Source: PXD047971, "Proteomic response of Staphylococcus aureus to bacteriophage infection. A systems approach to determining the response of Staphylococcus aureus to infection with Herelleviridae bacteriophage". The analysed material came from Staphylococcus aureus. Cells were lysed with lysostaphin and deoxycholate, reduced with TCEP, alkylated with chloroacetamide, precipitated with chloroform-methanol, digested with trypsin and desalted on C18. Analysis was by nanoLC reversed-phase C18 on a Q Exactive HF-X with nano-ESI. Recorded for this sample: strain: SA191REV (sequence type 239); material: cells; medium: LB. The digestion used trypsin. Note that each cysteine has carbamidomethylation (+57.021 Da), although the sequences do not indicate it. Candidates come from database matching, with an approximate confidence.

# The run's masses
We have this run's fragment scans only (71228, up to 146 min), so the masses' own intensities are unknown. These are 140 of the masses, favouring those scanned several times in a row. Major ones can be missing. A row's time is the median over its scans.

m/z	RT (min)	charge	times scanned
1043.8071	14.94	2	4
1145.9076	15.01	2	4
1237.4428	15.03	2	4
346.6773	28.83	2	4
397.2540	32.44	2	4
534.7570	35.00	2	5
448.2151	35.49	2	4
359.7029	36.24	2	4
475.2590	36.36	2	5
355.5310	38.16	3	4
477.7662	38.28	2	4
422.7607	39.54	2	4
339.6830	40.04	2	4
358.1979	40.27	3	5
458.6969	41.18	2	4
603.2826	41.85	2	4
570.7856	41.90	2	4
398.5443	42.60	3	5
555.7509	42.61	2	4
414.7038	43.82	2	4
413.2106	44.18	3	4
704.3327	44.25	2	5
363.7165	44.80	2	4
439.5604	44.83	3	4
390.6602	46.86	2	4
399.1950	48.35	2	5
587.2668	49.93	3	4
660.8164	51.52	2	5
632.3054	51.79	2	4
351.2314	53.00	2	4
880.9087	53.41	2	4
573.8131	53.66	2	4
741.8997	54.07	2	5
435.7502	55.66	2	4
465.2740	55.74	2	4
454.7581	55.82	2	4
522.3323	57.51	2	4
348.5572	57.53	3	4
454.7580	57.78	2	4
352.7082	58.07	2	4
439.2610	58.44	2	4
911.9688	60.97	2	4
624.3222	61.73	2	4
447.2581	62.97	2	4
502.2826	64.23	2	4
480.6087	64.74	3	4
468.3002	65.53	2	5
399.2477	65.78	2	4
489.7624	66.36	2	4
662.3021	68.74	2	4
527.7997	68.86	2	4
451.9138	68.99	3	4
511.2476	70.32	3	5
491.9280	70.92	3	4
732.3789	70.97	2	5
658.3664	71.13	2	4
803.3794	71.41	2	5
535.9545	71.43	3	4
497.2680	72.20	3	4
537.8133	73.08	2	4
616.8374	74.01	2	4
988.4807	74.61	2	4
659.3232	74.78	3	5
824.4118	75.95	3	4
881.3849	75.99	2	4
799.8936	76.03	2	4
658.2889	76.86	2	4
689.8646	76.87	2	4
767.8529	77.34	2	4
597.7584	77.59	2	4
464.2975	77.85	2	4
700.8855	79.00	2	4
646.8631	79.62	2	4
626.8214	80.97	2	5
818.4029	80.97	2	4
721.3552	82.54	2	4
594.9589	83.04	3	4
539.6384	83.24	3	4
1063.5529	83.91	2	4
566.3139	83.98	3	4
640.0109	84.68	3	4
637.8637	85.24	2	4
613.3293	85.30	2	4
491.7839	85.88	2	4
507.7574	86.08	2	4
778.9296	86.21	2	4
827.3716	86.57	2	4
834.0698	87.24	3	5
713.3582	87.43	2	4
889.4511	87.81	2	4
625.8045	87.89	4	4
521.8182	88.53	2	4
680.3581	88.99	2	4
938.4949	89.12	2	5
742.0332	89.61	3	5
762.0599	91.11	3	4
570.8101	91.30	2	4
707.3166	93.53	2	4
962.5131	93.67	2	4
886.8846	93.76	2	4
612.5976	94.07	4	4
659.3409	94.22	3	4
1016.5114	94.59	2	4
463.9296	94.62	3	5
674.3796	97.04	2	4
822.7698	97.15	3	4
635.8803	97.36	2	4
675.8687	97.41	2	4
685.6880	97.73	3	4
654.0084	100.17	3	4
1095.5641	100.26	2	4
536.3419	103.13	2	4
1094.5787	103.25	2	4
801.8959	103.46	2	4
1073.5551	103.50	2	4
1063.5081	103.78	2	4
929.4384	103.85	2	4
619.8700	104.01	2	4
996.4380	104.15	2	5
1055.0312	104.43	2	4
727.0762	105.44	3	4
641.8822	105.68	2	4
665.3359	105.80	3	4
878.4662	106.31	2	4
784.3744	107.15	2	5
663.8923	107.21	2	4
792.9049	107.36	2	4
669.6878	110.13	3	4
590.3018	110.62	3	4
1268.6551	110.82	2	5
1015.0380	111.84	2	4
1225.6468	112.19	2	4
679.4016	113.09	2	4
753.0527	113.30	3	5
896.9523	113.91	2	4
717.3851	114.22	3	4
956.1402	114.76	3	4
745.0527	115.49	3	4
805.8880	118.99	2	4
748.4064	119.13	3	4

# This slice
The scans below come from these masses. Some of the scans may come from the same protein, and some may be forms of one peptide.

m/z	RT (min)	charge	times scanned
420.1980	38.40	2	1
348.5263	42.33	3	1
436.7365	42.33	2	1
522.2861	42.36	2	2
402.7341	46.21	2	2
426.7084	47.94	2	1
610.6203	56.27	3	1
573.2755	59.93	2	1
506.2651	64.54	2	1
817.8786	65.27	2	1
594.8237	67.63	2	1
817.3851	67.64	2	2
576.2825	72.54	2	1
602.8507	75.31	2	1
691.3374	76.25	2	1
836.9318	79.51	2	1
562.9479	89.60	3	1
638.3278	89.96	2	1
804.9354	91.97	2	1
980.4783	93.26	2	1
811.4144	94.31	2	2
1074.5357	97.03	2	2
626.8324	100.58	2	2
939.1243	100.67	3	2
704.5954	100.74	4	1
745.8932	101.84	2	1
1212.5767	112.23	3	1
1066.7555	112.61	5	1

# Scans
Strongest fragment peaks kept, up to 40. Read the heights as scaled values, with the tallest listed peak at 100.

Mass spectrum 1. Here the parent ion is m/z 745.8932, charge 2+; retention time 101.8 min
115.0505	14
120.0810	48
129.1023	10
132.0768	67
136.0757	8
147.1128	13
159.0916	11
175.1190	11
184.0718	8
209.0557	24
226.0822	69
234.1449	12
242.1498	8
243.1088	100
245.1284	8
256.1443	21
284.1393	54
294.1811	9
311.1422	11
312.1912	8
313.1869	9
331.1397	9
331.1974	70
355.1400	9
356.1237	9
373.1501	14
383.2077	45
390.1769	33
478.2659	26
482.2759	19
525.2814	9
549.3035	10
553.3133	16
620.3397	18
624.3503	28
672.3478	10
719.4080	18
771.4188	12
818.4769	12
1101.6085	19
Peak annotations: b2 at 243.1088, y3 at 331.1974, b2-NH3 at 226.0822, int PW at 284.1393, immonium F at 120.0810, int PWV at 383.2077, b3 at 390.1769, int PWVVAA at 624.3503, y4 at 478.2659, int PW-CO at 256.1443, int PWVV at 482.2759, y10 at 1101.6085, y7 at 719.4080, y6 at 620.3397, int PWVVA at 553.3133, b3-NH3 at 373.1501, y1 at 147.1128, y8 at 818.4769, y2 at 234.1449, immonium W at 159.0916, y1-H2O at 129.1023, y5 at 549.3035, y3-H2O at 313.1869, int FP at 245.1284, int VAA at 242.1498
Proposed sequence: NQFPWVVAAFPSK (confidence 99%)
From: Aminopeptidase (CNH36_10600, A0A133Q195)

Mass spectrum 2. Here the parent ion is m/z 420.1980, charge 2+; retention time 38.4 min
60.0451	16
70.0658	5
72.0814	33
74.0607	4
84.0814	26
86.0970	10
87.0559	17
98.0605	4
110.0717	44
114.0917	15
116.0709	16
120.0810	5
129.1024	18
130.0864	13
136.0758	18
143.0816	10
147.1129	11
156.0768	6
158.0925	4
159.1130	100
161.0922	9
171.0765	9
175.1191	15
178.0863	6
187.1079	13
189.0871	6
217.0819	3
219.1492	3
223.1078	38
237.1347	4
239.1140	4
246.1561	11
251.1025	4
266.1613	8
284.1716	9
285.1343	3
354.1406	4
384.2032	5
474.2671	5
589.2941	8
Peak annotations: a2 at 223.1078, immonium V at 72.0814, immonium Y at 136.0758, a1 at 60.0451, y1 at 175.1191, y2 at 246.1561, y5 at 589.2941, y4 at 474.2671, y1-NH3 at 158.0925, b2 at 251.1025
Proposed sequence: SYDVEAR (confidence 98%)
From: Aminopeptidase (CNH36_10600, A0A133Q195)

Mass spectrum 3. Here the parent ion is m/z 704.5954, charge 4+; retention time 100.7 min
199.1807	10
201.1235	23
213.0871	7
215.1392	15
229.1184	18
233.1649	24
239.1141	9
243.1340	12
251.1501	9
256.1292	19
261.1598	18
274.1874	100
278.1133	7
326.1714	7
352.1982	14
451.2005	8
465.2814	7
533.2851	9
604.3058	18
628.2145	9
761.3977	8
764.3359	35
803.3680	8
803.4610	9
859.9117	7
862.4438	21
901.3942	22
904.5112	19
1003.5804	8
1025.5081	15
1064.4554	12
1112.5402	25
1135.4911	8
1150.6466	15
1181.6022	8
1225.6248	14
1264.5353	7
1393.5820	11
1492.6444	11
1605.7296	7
Peak annotations: y2 at 274.1874, y7 at 764.3359, int VE-CO at 201.1235, y8 at 901.3942, b3-H2O at 256.1292, y6 at 604.3058, int VE at 229.1184, int TL at 215.1392, int LTH at 352.1982, y9 at 1064.4554, int LE at 243.1340, y12 at 1393.5820, y13 at 1492.6444, int TH at 239.1141, int HL at 251.1501, y14++ at 803.3680, y10 at 1135.4911, y8++ at 451.2005, y14 at 1605.7296, y11 at 1264.5353, y15++ at 859.9117, int LTHL at 465.2814
Proposed sequence: SSVETLELTHLIVEEAYHCGASDVR (confidence 90%)
From: Aminopeptidase (CNH36_10600, A0A133Q195)

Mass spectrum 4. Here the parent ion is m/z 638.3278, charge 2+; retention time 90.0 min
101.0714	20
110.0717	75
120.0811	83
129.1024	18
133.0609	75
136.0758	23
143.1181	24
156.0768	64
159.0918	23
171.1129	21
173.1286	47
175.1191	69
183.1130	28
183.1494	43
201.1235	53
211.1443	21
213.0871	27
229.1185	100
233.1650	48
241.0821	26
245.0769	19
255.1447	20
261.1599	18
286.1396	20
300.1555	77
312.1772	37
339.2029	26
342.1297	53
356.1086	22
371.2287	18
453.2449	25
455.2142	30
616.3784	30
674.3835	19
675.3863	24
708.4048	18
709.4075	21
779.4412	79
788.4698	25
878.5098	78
Peak annotations: immonium F at 120.0811, y1 at 133.0609, a2 at 233.1650, y6 at 674.3835, b2 at 261.1599
Proposed sequence: FIEPDEIVTVN (confidence 40%)
From: NH(3)-dependent NAD(+) synthetase (nadE, A0A380EL27), if the peptide is right

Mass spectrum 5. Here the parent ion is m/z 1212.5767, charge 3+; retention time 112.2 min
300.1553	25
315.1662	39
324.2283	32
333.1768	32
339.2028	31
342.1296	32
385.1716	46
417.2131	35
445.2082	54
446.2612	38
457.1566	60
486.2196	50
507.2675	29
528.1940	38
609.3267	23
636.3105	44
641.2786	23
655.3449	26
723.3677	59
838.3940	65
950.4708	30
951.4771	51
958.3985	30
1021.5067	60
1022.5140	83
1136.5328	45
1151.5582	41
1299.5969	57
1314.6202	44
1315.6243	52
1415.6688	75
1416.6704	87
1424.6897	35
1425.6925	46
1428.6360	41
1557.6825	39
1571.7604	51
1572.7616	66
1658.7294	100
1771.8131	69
Peak annotations: y12 13C at 1416.6704, y9 at 1022.5140, y12 at 1415.6688, y14 13C at 1572.7616, y7 at 838.3940, int PDED at 457.1566, y6 at 723.3677, y11 13C at 1315.6243, y14 at 1571.7604, y8 at 951.4771, b5 at 486.2196, b13 13C at 1425.6925, int PTAD at 385.1716, y11 at 1314.6202, y10 at 1151.5582, y3-H2O at 315.1662, int PDEDA at 528.1940, y4 at 446.2612, b13 at 1424.6897, y3 at 333.1768, int PDE at 342.1296, int PQL at 339.2028, b9 at 958.3985, b3 at 300.1553, y5 at 609.3267, int PDEDAL at 641.2786
Proposed sequence: TPTADLEDDKPQLPDEDALGVTYEAIDNYLEGK (confidence 90%)
From: NH(3)-dependent NAD(+) synthetase (nadE, A0A380EL27)

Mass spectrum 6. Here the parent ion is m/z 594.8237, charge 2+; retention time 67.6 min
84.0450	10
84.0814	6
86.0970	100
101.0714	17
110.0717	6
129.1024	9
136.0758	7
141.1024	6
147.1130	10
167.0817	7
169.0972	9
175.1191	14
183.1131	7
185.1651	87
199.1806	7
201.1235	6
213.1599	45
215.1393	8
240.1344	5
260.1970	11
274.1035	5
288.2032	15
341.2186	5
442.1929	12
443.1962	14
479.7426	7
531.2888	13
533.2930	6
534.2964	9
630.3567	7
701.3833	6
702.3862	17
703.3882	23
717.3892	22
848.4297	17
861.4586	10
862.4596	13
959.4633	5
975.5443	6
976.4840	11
Peak annotations: immonium L/I at 86.0970, a2 at 185.1651, b2 at 213.1599, y6 at 717.3892, y7 at 848.4297, immonium Q at 101.0714, y2 at 288.2032, y1 at 175.1191, y4 at 531.2888, y8 at 976.4840, immonium E-H2O at 84.0450, y8-H2O++ at 479.7426, y5 at 630.3567, y8-NH3 at 959.4633, b3 at 341.2186
Proposed sequence: LVQMSVNELR (confidence 75%) / LVQM[+15.9949]AVNELR (confidence 20%)
From: NH(3)-dependent NAD(+) synthetase (nadE, A0A380EL27), if the peptide is right

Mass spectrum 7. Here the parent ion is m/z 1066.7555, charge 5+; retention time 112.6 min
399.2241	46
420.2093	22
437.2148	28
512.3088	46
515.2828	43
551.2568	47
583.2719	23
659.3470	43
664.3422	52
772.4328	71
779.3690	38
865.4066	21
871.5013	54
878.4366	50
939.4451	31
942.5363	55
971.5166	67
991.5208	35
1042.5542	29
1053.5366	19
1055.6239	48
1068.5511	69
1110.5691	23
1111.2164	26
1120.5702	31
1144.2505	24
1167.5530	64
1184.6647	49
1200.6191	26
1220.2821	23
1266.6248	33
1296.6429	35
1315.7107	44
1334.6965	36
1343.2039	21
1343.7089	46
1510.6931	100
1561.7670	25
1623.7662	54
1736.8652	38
Peak annotations: -
Proposed sequence: unassigned

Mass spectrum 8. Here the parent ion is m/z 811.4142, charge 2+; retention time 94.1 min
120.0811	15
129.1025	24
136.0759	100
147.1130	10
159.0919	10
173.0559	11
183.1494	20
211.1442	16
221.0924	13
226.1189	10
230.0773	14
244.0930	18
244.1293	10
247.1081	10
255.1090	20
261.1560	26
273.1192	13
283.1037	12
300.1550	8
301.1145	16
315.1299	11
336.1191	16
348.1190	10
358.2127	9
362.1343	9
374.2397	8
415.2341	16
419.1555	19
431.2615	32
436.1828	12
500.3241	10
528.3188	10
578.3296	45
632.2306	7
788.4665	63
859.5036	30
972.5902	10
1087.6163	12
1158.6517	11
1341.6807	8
Peak annotations: immonium Y at 136.0759, y7 at 788.4665, y5 at 578.3296, y4 at 431.2615, y8 at 859.5036, y2 at 261.1560, y1-H2O at 129.1025, int PI-CO at 183.1494, int DGA at 244.0930, int PI at 211.1442, int PIFG at 415.2341, int GDGA at 301.1145, b3 at 336.1191, immonium F at 120.0811, int GDG at 230.0773, b2 at 221.0924, y10 at 1087.6163, int GD at 173.0559, y11 at 1158.6517, int DGAA at 315.1299, y1 at 147.1130, int PIFGL at 528.3188, y2-NH3 at 244.1293, y9 at 972.5902, int PIF at 358.2127, int ADI at 300.1550, y3 at 374.2397, b7-H2O at 632.2306
Proposed sequence: YGDGAADIAPIFGLNK (confidence 99%)
From: NH(3)-dependent NAD(+) synthetase (nadE, A0A380EL27)

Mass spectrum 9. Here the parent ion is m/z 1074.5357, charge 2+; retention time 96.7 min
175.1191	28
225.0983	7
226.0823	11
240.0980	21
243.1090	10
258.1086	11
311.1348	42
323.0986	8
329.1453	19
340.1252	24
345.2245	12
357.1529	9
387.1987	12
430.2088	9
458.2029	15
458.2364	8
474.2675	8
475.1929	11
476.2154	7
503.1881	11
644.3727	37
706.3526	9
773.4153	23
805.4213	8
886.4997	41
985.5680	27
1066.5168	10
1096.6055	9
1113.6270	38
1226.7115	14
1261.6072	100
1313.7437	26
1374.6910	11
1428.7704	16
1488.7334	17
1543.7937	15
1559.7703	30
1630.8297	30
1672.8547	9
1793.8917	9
Peak annotations: y11 at 1261.6072, b3-H2O at 311.1348, y14 at 1559.7703, y1 at 175.1191, b2-H2O at 240.0980, b3 at 329.1453, y13 at 1488.7334, b4-H2O at 458.2029, y3 at 387.1987, b2 at 258.1086, y12 at 1374.6910, y15 at 1672.8547, y6 at 706.3526, y7 at 805.4213, y4 at 458.2364, b4 at 476.2154
Proposed sequence: EQAFIANIPTEEVFTAPDR (confidence 99%)
From: Aminopeptidase (CNH36_10600, A0A133Q195)
Likely also present: QNNYSDDSIQVLEGLEAVR (2+, m/z 1075.52): b2 at 243.1090, y3 at 345.2245, b3 at 357.1529, y4 at 474.2675, y6 at 644.3727, y7 at 773.4153, y8 at 886.4997, y9 at 985.5680, y10 at 1113.6270, y11 at 1226.7115, y12 at 1313.7437, y13 at 1428.7704, y14 at 1543.7937, y15 at 1630.8297, y16 at 1793.8917

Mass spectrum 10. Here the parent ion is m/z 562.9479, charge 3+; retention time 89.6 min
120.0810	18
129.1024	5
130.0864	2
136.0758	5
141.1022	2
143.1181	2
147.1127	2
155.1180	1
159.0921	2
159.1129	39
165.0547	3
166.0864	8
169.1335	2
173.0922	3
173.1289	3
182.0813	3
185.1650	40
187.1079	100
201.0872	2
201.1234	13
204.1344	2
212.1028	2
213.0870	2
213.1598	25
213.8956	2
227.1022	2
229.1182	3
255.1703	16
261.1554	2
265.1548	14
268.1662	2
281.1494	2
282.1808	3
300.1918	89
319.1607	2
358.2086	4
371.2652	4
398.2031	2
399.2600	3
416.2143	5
Peak annotations: -
Proposed sequence: unidentified

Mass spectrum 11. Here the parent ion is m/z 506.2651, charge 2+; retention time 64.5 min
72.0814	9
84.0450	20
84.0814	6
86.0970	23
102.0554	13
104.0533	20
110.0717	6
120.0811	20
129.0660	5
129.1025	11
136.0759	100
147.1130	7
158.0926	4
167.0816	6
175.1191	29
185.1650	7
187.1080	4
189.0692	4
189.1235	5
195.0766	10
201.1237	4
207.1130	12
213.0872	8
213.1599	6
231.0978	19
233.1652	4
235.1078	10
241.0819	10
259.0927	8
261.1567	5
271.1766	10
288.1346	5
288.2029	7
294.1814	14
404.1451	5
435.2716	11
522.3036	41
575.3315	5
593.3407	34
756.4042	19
Peak annotations: -
Proposed sequence: unknown

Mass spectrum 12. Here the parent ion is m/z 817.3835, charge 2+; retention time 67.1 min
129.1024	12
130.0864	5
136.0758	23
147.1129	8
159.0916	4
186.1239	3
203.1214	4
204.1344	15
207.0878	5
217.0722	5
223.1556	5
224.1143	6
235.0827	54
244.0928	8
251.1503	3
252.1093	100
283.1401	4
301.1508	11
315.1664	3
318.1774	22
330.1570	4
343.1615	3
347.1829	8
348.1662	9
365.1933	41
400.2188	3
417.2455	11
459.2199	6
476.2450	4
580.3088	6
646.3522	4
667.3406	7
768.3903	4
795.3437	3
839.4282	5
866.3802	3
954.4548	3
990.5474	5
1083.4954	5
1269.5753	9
Peak annotations: b2 at 252.1093, b2-NH3 at 235.0827, b3 at 365.1933, immonium Y at 136.0758, y3 at 318.1774, y2 at 204.1344, y1-H2O at 129.1024, y4 at 417.2455, y3-NH3 at 301.1508, b3-NH3 at 348.1662, y11 at 1269.5753, y1 at 147.1129, b3-H2O at 347.1829, y6 at 667.3406, a2 at 224.1143, y5 at 580.3088, y10 at 1083.4954, y1-NH3 at 130.0864, y8 at 839.4282, int HI-CO at 223.1556, immonium W at 159.0916, y7 at 768.3903, y9 at 954.4548, y4-NH3 at 400.2188, b7 at 866.3802, y2-H2O at 186.1239, int HI at 251.1503, b6 at 795.3437
Proposed sequence: NHIWEDATSYVNGK (confidence 99%)
From: Aminopeptidase (CNH36_10600, A0A133Q195)

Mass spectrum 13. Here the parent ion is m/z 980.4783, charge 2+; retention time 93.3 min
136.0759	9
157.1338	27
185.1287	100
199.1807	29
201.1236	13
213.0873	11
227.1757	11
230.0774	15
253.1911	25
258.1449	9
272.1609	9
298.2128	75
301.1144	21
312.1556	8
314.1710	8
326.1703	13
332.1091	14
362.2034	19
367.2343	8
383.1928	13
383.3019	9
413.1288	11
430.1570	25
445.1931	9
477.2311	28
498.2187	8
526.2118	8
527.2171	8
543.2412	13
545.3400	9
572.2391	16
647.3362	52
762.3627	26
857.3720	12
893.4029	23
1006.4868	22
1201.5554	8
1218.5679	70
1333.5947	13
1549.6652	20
Peak annotations: b2 at 185.1287, b3 at 298.2128, y11 at 1218.5679, y6 at 647.3362, int LI-CO at 199.1807, y4 at 477.2311, a2 at 157.1338, y7 at 762.3627, y8 at 893.4029, y9 at 1006.4868, y14 at 1549.6652, y3 at 362.2034, int PDLMD at 572.2391, int SED at 332.1091, y12 at 1333.5947, int PDL at 326.1703, int IS at 201.1236, int LI at 227.1757, int DP at 213.0873, int ISED at 445.1931, y2-NH3 at 258.1449
Proposed sequence: LALISEDPDLMDGIDSQK (confidence 99%)
From: Aminopeptidase (CNH36_10600, A0A133Q195)

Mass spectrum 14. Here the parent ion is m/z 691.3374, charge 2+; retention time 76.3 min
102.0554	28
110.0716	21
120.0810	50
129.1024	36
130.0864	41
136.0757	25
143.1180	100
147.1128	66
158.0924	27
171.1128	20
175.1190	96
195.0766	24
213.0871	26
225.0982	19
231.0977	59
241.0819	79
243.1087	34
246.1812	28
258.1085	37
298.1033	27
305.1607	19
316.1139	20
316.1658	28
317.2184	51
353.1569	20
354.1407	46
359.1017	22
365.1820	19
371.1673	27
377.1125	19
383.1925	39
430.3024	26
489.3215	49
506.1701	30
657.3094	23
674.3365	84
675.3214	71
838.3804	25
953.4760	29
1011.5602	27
Peak annotations: b2-H2O at 241.0819, y1 at 147.1128, a2 at 231.0977, y3 at 317.2184, immonium F at 120.0810, y1-NH3 at 130.0864, y1-H2O at 129.1024, y8 at 953.4760, y2 at 246.1812, a1 at 102.0554, b3-H2O at 298.1033, y4 at 430.3024, int DCT-H2O at 359.1017, b3 at 316.1139, int DCT at 377.1125
Proposed sequence: EEGIDCTFIAVK (confidence 99%)
From: NH(3)-dependent NAD(+) synthetase (nadE, A0A380EL27)

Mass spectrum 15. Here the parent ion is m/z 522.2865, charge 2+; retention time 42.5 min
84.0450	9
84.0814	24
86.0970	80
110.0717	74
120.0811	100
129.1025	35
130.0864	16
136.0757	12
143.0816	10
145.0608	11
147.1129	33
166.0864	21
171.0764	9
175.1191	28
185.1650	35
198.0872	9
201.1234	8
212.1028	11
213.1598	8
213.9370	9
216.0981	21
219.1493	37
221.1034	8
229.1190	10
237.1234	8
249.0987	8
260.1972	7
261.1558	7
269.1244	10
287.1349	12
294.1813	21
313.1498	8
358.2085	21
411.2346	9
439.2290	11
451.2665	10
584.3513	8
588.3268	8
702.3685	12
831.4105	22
Peak annotations: immonium L/I at 86.0970, immonium H at 110.0717, a2 at 185.1650, y1 at 175.1191, y6 at 831.4105, y5 at 702.3685, immonium Y at 136.0757, y3 at 451.2665, immonium E-H2O at 84.0450, b2 at 213.1598, y4 at 588.3268
Proposed sequence: VIENHYIR (confidence 99%)
From: NH(3)-dependent NAD(+) synthetase (nadE, A0A380EL27)

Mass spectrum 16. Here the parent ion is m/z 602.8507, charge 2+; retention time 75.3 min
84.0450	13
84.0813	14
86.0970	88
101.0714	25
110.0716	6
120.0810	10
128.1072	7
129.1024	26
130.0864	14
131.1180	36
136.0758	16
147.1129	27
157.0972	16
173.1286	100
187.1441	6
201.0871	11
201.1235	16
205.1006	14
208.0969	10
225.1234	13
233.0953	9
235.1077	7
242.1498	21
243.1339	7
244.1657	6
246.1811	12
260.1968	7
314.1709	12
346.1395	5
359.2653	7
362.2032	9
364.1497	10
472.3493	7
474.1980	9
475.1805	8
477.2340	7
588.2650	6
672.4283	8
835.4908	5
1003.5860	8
Peak annotations: immonium L/I at 86.0970, y1 at 147.1129, y1-H2O at 129.1024, immonium Q at 101.0714, b2 at 242.1498, immonium Y at 136.0758, y1-NH3 at 130.0864, immonium K-NH3 at 84.0813, immonium E-H2O at 84.0450, b2-NH3 at 225.1234, y2 at 246.1811, int AEL at 314.1709, int YAE at 364.1497, y6 at 672.4283, y3 at 359.2653, int YAEL at 477.2340, y4 at 472.3493, int YAE-H2O at 346.1395, y7 at 835.4908
Proposed sequence: LQQYAELLVK (confidence 99%)
From: Aminopeptidase (CNH36_10600, A0A133Q195)

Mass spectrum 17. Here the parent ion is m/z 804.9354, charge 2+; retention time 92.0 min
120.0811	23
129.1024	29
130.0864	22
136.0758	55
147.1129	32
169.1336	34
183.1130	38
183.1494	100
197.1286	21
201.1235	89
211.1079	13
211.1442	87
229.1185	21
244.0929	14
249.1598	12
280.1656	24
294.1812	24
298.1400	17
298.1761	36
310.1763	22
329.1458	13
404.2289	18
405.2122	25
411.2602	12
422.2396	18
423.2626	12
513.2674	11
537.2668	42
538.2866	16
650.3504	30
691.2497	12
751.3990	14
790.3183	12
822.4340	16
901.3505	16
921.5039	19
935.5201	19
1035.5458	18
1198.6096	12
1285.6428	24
Peak annotations: a2 at 183.1494, int LS at 201.1235, b2 at 211.1442, immonium Y at 136.0758, y4 at 537.2668, int LS-H2O at 183.1130, int PLS at 298.1761, y1 at 147.1129, y5 at 650.3504, y1-H2O at 129.1024, y3-NH3 at 405.2122, y2 at 294.1812, int PLS-H2O at 280.1656, y11 at 1285.6428, immonium F at 120.0811, y1-NH3 at 130.0864, y8 at 921.5039, y9 at 1035.5458, y3 at 422.2396, y3-H2O at 404.2289, int DQ at 244.0929, b4 at 411.2602, y10 at 1198.6096
Proposed sequence: LPLSYNGTIIDQFK (confidence 99%)
From: Aminopeptidase (CNH36_10600, A0A133Q195)
Likely also present: EVSMGYDHVYTPVLANVDLYK (3+, m/z 805.06): b2 at 229.1185, y2 at 310.1763, y3 at 423.2626, y4 at 538.2866, y6 at 751.3990, y7 at 822.4340, y8 at 935.5201

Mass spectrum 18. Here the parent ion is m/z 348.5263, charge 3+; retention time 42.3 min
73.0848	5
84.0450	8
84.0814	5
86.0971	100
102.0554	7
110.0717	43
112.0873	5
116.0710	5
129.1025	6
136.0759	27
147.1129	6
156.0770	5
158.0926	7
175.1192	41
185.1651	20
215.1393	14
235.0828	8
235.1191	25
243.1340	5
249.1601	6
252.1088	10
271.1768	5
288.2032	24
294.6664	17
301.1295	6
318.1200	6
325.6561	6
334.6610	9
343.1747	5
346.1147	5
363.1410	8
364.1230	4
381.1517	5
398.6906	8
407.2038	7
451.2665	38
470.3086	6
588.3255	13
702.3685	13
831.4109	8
The same neutral mass as scan 15, in a different charge state and at about the same time. Recurring here: that scan's y1, y3, y4, y5 and y6.
Peak annotations: immonium L/I at 86.0971, immonium H at 110.0717, y1 at 175.1192, y3 at 451.2665, immonium Y at 136.0759, y2 at 288.2032, a2 at 185.1651, y4++ at 294.6664, int IE-CO at 215.1393, y4 at 588.3255, y5 at 702.3685, int NH at 252.1088, int ENH-H2O at 363.1410, y6 at 831.4109, immonium E-H2O at 84.0450, y6-H2O++ at 407.2038, immonium E at 102.0554, y1-NH3 at 158.0926, int HY at 301.1295, int IE at 243.1340, int ENH at 381.1517, y5-NH3++ at 343.1747, immonium R-NH3 at 112.0873, y2-NH3 at 271.1768
Proposed sequence: VIENHYIR (confidence 99%)
From: NH(3)-dependent NAD(+) synthetase (nadE, A0A380EL27)

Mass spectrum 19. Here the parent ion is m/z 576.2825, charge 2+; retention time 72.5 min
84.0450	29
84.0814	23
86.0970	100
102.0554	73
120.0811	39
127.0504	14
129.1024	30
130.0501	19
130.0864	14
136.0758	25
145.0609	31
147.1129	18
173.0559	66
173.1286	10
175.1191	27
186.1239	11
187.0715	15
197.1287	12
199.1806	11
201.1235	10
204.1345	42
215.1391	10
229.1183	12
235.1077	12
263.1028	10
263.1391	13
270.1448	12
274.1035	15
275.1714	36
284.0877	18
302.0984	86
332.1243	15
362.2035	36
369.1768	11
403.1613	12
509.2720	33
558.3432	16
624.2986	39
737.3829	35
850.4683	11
Peak annotations: immonium L/I at 86.0970, b3 at 302.0984, immonium E at 102.0554, b2 at 173.0559, y2 at 204.1345, immonium F at 120.0811, y6 at 624.2986, y4 at 362.2035, y3 at 275.1714, y7 at 737.3829, y5 at 509.2720, a2 at 145.0609, y1-H2O at 129.1024, immonium E-H2O at 84.0450, immonium K-NH3 at 84.0814, y1 at 147.1129, b3-H2O at 284.0877, a3 at 274.1035, int GE at 187.0715, y1-NH3 at 130.0864, int FS at 235.1077, int ID at 229.1183, y8 at 850.4683, y2-H2O at 186.1239, int ID-CO at 201.1235, int DF at 263.1028
Proposed sequence: DGEIIDFSAGK (confidence 99%)
From: Aminopeptidase (CNH36_10600, A0A133Q195)

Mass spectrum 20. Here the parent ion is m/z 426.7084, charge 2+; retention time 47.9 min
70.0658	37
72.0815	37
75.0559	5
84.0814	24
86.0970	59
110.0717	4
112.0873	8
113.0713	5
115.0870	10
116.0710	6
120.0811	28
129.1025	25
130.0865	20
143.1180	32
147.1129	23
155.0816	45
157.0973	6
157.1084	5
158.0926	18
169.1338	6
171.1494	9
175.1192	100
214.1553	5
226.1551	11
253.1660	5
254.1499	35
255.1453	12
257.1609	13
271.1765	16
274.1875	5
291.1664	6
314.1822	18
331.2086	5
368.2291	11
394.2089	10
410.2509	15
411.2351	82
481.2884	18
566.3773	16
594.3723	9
Peak annotations: -
Proposed sequence: no peptide assigned

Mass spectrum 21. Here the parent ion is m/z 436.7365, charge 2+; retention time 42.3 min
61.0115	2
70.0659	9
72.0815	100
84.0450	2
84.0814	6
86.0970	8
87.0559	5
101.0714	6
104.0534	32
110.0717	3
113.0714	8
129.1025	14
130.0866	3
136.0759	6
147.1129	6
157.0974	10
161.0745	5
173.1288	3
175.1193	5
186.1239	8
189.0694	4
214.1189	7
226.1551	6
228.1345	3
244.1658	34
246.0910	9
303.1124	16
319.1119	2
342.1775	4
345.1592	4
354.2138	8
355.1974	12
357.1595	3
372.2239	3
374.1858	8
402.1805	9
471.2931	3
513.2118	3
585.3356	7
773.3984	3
Peak annotations: immonium V at 72.0815, y2 at 244.1658, immonium M at 104.0534, int GMN at 303.1124, a2 at 129.1025, y3-NH3 at 355.1974, b2 at 157.0974, b4 at 402.1805, immonium P at 70.0659, int MN at 246.0910, y3-H2O at 354.2138, int NV-CO at 186.1239, a4 at 374.1858, y5 at 585.3356, int NV at 214.1189, y1 at 147.1129, y2-H2O at 226.1551, immonium Q at 101.0714, immonium K-NH3 at 84.0814, int GM-CO at 161.0745, immonium N at 87.0559, int MNV at 345.1592, int GM at 189.0694, int NVQ at 342.1775, y7 at 773.3984, y4 at 471.2931, y3 at 372.2239, int VQ at 228.1345, y1-NH3 at 130.0866, immonium Q-NH3 at 84.0450
Proposed sequence: VGMNVQPK (confidence 99%)
From: Aminopeptidase (CNH36_10600, A0A133Q195)

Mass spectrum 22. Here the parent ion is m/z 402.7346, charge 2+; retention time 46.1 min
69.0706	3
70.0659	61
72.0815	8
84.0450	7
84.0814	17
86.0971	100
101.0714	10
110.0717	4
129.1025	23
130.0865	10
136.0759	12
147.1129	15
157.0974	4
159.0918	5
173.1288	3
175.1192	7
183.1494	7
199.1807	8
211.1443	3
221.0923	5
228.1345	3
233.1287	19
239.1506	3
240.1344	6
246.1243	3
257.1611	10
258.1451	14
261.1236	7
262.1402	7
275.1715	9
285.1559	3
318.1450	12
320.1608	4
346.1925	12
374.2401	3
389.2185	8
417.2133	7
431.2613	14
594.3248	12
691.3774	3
Peak annotations: immonium L/I at 86.0971, immonium P at 70.0659, y1-H2O at 129.1025, int PY-CO at 233.1287, immonium K-NH3 at 84.0814, y1 at 147.1129, y2-NH3 at 258.1451, y4 at 431.2613, y6++ at 346.1925, y5 at 594.3248, int PYG at 318.1450, immonium Y at 136.0759, immonium Q at 101.0714, y1-NH3 at 130.0865, y2-H2O at 257.1611, y2 at 275.1715, immonium V at 72.0815, int PY at 261.1236, immonium Q-NH3 at 84.0450, a2 at 183.1494, int PYGV at 417.2133, int YG at 221.0923, int GV at 157.0974, int YGV at 320.1608, b2 at 211.1443, y3 at 374.2401, int VQ at 228.1345, int GVQ at 285.1559, y6 at 691.3774
Proposed sequence: LPYGVQK (confidence 99%)
From: NH(3)-dependent NAD(+) synthetase (nadE, A0A380EL27)

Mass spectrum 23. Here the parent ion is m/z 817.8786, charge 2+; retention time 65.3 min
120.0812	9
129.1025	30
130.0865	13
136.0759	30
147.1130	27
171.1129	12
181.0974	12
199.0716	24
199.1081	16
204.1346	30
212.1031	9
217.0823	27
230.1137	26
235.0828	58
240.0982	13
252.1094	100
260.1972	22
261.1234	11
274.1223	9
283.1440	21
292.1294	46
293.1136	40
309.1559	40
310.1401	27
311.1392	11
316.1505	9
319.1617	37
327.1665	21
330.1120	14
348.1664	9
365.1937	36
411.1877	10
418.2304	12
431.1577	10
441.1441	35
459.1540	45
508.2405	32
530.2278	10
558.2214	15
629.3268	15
Compared with scan 12, this peptide measures about 0.99 Da heavier. Shared peaks include that scan's b2, b3, y1 and y2. Moved by the same mass: that scan's y3 to 319.1617, y4 to 418.2304.
Peak annotations: b2 at 252.1094, b2-NH3 at 235.0828, y3 at 319.1617, b3 at 365.1937, immonium Y at 136.0759, y2 at 204.1346, y1-H2O at 129.1025, y1 at 147.1130, y1-NH3 at 130.0865, y4 at 418.2304, int WED at 431.1577, b3-NH3 at 348.1664
Proposed sequence: NHIWEDATSYVN[+0.9840]GK (confidence 85%)
From: Aminopeptidase (CNH36_10600, A0A133Q195)

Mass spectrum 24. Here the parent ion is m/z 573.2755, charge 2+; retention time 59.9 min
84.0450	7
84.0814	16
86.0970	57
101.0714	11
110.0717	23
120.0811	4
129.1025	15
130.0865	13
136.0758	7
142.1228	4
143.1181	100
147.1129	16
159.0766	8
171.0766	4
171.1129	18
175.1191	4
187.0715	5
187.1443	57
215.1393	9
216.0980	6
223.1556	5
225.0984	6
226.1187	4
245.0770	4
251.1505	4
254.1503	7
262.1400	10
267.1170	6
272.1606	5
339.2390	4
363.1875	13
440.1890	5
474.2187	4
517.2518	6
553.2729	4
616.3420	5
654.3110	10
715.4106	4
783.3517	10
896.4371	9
Peak annotations: immonium L/I at 86.0970, immonium Q at 101.0714, a2 at 159.0766, immonium E-H2O at 84.0450, y5 at 616.3420, b2 at 187.0715, y6 at 715.4106, y1 at 175.1191
Proposed sequence: DADEVEQALR (confidence 90%)
From: NH(3)-dependent NAD(+) synthetase (nadE, A0A380EL27)
Likely also present: GITINTSHIEYQTDK (3+, m/z 573.96): y1 at 147.1129, b2 at 171.1129, y2 at 262.1400, b3 at 272.1606, y3 at 363.1875, y5 at 654.3110, y6 at 783.3517, y7 at 896.4371

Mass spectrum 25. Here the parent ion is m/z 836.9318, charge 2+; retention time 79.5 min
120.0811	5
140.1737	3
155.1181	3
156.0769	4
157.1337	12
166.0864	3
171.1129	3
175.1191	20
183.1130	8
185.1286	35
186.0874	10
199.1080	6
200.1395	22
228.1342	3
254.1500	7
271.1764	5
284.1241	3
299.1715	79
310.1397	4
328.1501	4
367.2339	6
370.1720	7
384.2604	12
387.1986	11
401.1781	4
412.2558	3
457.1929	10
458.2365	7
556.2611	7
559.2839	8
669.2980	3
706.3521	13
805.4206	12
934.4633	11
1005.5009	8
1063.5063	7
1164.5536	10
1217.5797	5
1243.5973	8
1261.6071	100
Against scan 9, the neutral mass is about 475.21 Da lighter. Shared peaks include that scan's y1, y3, y4, y6, y7 and y11.
Peak annotations: y11 at 1261.6071, b3 at 299.1715, b2 at 185.1286, int NI-CO at 200.1395, y1 at 175.1191, y6 at 706.3521, a4 at 384.2604, a2 at 157.1337, y7 at 805.4206, y8 at 934.4633, y3 at 387.1986, int PTEE at 457.1929, int AN at 186.0874, y10 at 1164.5536, y5 at 559.2839, y11-H2O at 1243.5973, y4 at 458.2365, y3-NH3 at 370.1720, int PTEEV at 556.2611, y9 at 1063.5063, int PT at 199.1080, immonium F at 120.0811, a3 at 271.1764, int PTE-H2O at 310.1397, int PTE at 328.1501, int PT-CO at 171.1129, b4 at 412.2558, int NI at 228.1342, int APD at 284.1241
Proposed sequence: IANIPTEEVFTAPDR (confidence 99%)
From: Aminopeptidase (CNH36_10600, A0A133Q195)

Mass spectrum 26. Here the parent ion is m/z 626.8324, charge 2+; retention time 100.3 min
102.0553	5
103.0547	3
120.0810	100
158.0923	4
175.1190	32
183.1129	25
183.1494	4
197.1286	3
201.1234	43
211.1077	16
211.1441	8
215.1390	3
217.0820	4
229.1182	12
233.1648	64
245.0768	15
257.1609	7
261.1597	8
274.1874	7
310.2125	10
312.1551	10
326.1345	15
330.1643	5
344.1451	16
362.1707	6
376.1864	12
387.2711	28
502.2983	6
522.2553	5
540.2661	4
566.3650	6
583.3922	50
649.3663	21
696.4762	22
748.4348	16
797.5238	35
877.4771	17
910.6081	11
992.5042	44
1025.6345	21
Peak annotations: immonium F at 120.0810, a2 at 233.1648, y8 at 992.5042, y1 at 175.1190, y3 at 387.2711, y5 at 649.3663, y7 at 877.4771, y6 at 748.4348, int DE at 245.0768, b3 at 376.1864, b2 at 261.1597, y2-NH3 at 257.1609, y2 at 274.1874, y4 at 502.2983, int VFD at 362.1707, immonium E at 102.0553, int DE-CO at 217.0820, y1-NH3 at 158.0923
Proposed sequence: FIDEVFDIVR (confidence 99%)
From: Aminopeptidase (CNH36_10600, A0A133Q195)
Likely also present: EVDLTLPLVVR (2+, m/z 627.38): b2 at 229.1182, b3 at 344.1451, y5 at 583.3922, y6 at 696.4762, y7 at 797.5238, y8 at 910.6081, y9 at 1025.6345

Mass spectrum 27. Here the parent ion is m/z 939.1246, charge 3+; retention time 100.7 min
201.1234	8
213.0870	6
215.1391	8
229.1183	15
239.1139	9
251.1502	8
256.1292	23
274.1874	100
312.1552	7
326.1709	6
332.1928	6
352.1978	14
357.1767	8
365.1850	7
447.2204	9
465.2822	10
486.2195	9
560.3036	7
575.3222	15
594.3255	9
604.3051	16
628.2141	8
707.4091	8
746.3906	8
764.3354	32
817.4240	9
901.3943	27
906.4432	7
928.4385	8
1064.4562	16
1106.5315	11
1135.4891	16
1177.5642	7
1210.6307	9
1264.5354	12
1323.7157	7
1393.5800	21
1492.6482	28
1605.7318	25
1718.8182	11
The same neutral mass as scan 3, in a different charge state and at about the same time. Recurring here: scan 3's y7, y8, y9, y10, y11, y12, y13 and y14.
Peak annotations: y2 at 274.1874, y7 at 764.3354, y13 at 1492.6482, y8 at 901.3943, y14 at 1605.7318, b3-H2O at 256.1292, y12 at 1393.5800, y6 at 604.3051, y9 at 1064.4562, y10 at 1135.4891, int VE at 229.1183, int LTH at 352.1978, y11 at 1264.5354, y15 at 1718.8182, b19++ at 1106.5315, int LTHL at 465.2822, int TH at 239.1139, b11 at 1210.6307, b5-H2O at 486.2195, int VE-CO at 201.1234, int HL at 251.1502, y16++ at 928.4385, int TL at 215.1391, b12 at 1323.7157
Proposed sequence: SSVETLELTHLIVEEAYHCGASDVR (confidence 99%)
From: Aminopeptidase (CNH36_10600, A0A133Q195)

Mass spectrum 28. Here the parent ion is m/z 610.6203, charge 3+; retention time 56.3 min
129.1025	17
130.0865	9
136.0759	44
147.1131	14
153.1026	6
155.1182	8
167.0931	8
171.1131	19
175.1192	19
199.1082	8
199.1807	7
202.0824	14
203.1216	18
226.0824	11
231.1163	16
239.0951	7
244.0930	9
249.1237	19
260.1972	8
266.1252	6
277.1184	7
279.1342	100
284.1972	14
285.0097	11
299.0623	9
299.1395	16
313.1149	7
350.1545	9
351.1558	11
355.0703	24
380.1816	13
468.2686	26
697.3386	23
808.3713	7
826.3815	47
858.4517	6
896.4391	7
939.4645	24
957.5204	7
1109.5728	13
Peak annotations: a2 at 249.1237, y1-H2O at 129.1025, y1 at 147.1131, y1-NH3 at 130.0865, y2 at 260.1972, b2 at 277.1184, y7 at 858.4517
Proposed sequence: FENESVEHFANHEIK (confidence 45%) / FENESVEHFANHELK (confidence 45%)
From: Aminopeptidase (CNH36_10600, A0A133Q195)

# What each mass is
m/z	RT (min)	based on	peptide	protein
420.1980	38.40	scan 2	SYDVEAR	Aminopeptidase (A0A133Q195)
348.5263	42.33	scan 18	VIENHYIR	nadE
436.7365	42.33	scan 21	VGMNVQPK	Aminopeptidase (A0A133Q195)
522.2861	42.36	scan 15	VIENHYIR	nadE
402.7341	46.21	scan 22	LPYGVQK	nadE
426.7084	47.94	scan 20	unassigned	-
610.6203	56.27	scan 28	FENESVEHFANHEIK (I or L uncertain)	Aminopeptidase (A0A133Q195)
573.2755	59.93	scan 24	DADEVEQALR	nadE
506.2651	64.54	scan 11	unassigned	-
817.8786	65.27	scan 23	NHIWEDATSYVN[+0.9840]GK	Aminopeptidase (A0A133Q195)
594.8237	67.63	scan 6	LVQMSVNELR (uncertain)	nadE, if the peptide is right
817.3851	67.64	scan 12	NHIWEDATSYVNGK	Aminopeptidase (A0A133Q195)
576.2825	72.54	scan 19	DGEIIDFSAGK	Aminopeptidase (A0A133Q195)
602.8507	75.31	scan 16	LQQYAELLVK	Aminopeptidase (A0A133Q195)
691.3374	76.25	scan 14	EEGIDCTFIAVK	nadE
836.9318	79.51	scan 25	IANIPTEEVFTAPDR	Aminopeptidase (A0A133Q195)
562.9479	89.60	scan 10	unassigned	-
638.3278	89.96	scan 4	FIEPDEIVTVN (only a guess)	nadE, if the peptide is right
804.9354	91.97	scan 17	LPLSYNGTIIDQFK	Aminopeptidase (A0A133Q195)
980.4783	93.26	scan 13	LALISEDPDLMDGIDSQK	Aminopeptidase (A0A133Q195)
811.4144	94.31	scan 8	YGDGAADIAPIFGLNK	nadE
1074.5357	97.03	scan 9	EQAFIANIPTEEVFTAPDR	Aminopeptidase (A0A133Q195)
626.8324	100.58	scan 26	FIDEVFDIVR	Aminopeptidase (A0A133Q195)
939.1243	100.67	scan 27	SSVETLELTHLIVEEAYHCGASDVR	Aminopeptidase (A0A133Q195)
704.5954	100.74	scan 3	SSVETLELTHLIVEEAYHCGASDVR	Aminopeptidase (A0A133Q195)
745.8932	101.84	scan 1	NQFPWVVAAFPSK	Aminopeptidase (A0A133Q195)
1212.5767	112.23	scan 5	TPTADLEDDKPQLPDEDALGVTYEAIDNYLEGK	nadE
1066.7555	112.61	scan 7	unassigned	-

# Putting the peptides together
- Scans 1, 2, 3, 9, 12, 13, 16, 17, 19, 21, 23, 25, 26, 27 and 28: 13 peptides of Aminopeptidase (CNH36_10600, A0A133Q195). These scans cover residues 11-28, 35-59, 72-93, 104-121, 143-155, 174-183, 231-263, 274-287 and 292-302 of its 418 residues.
- Scans 5, 8, 14, 15, 18, 22 and 24: 6 peptides of NH(3)-dependent NAD(+) synthetase (nadE, A0A380EL27). These scans cover residues 458-486, 561-576, 596-628 and 637-644 of its 661 residues. Scans 4 and 6 may belong here too.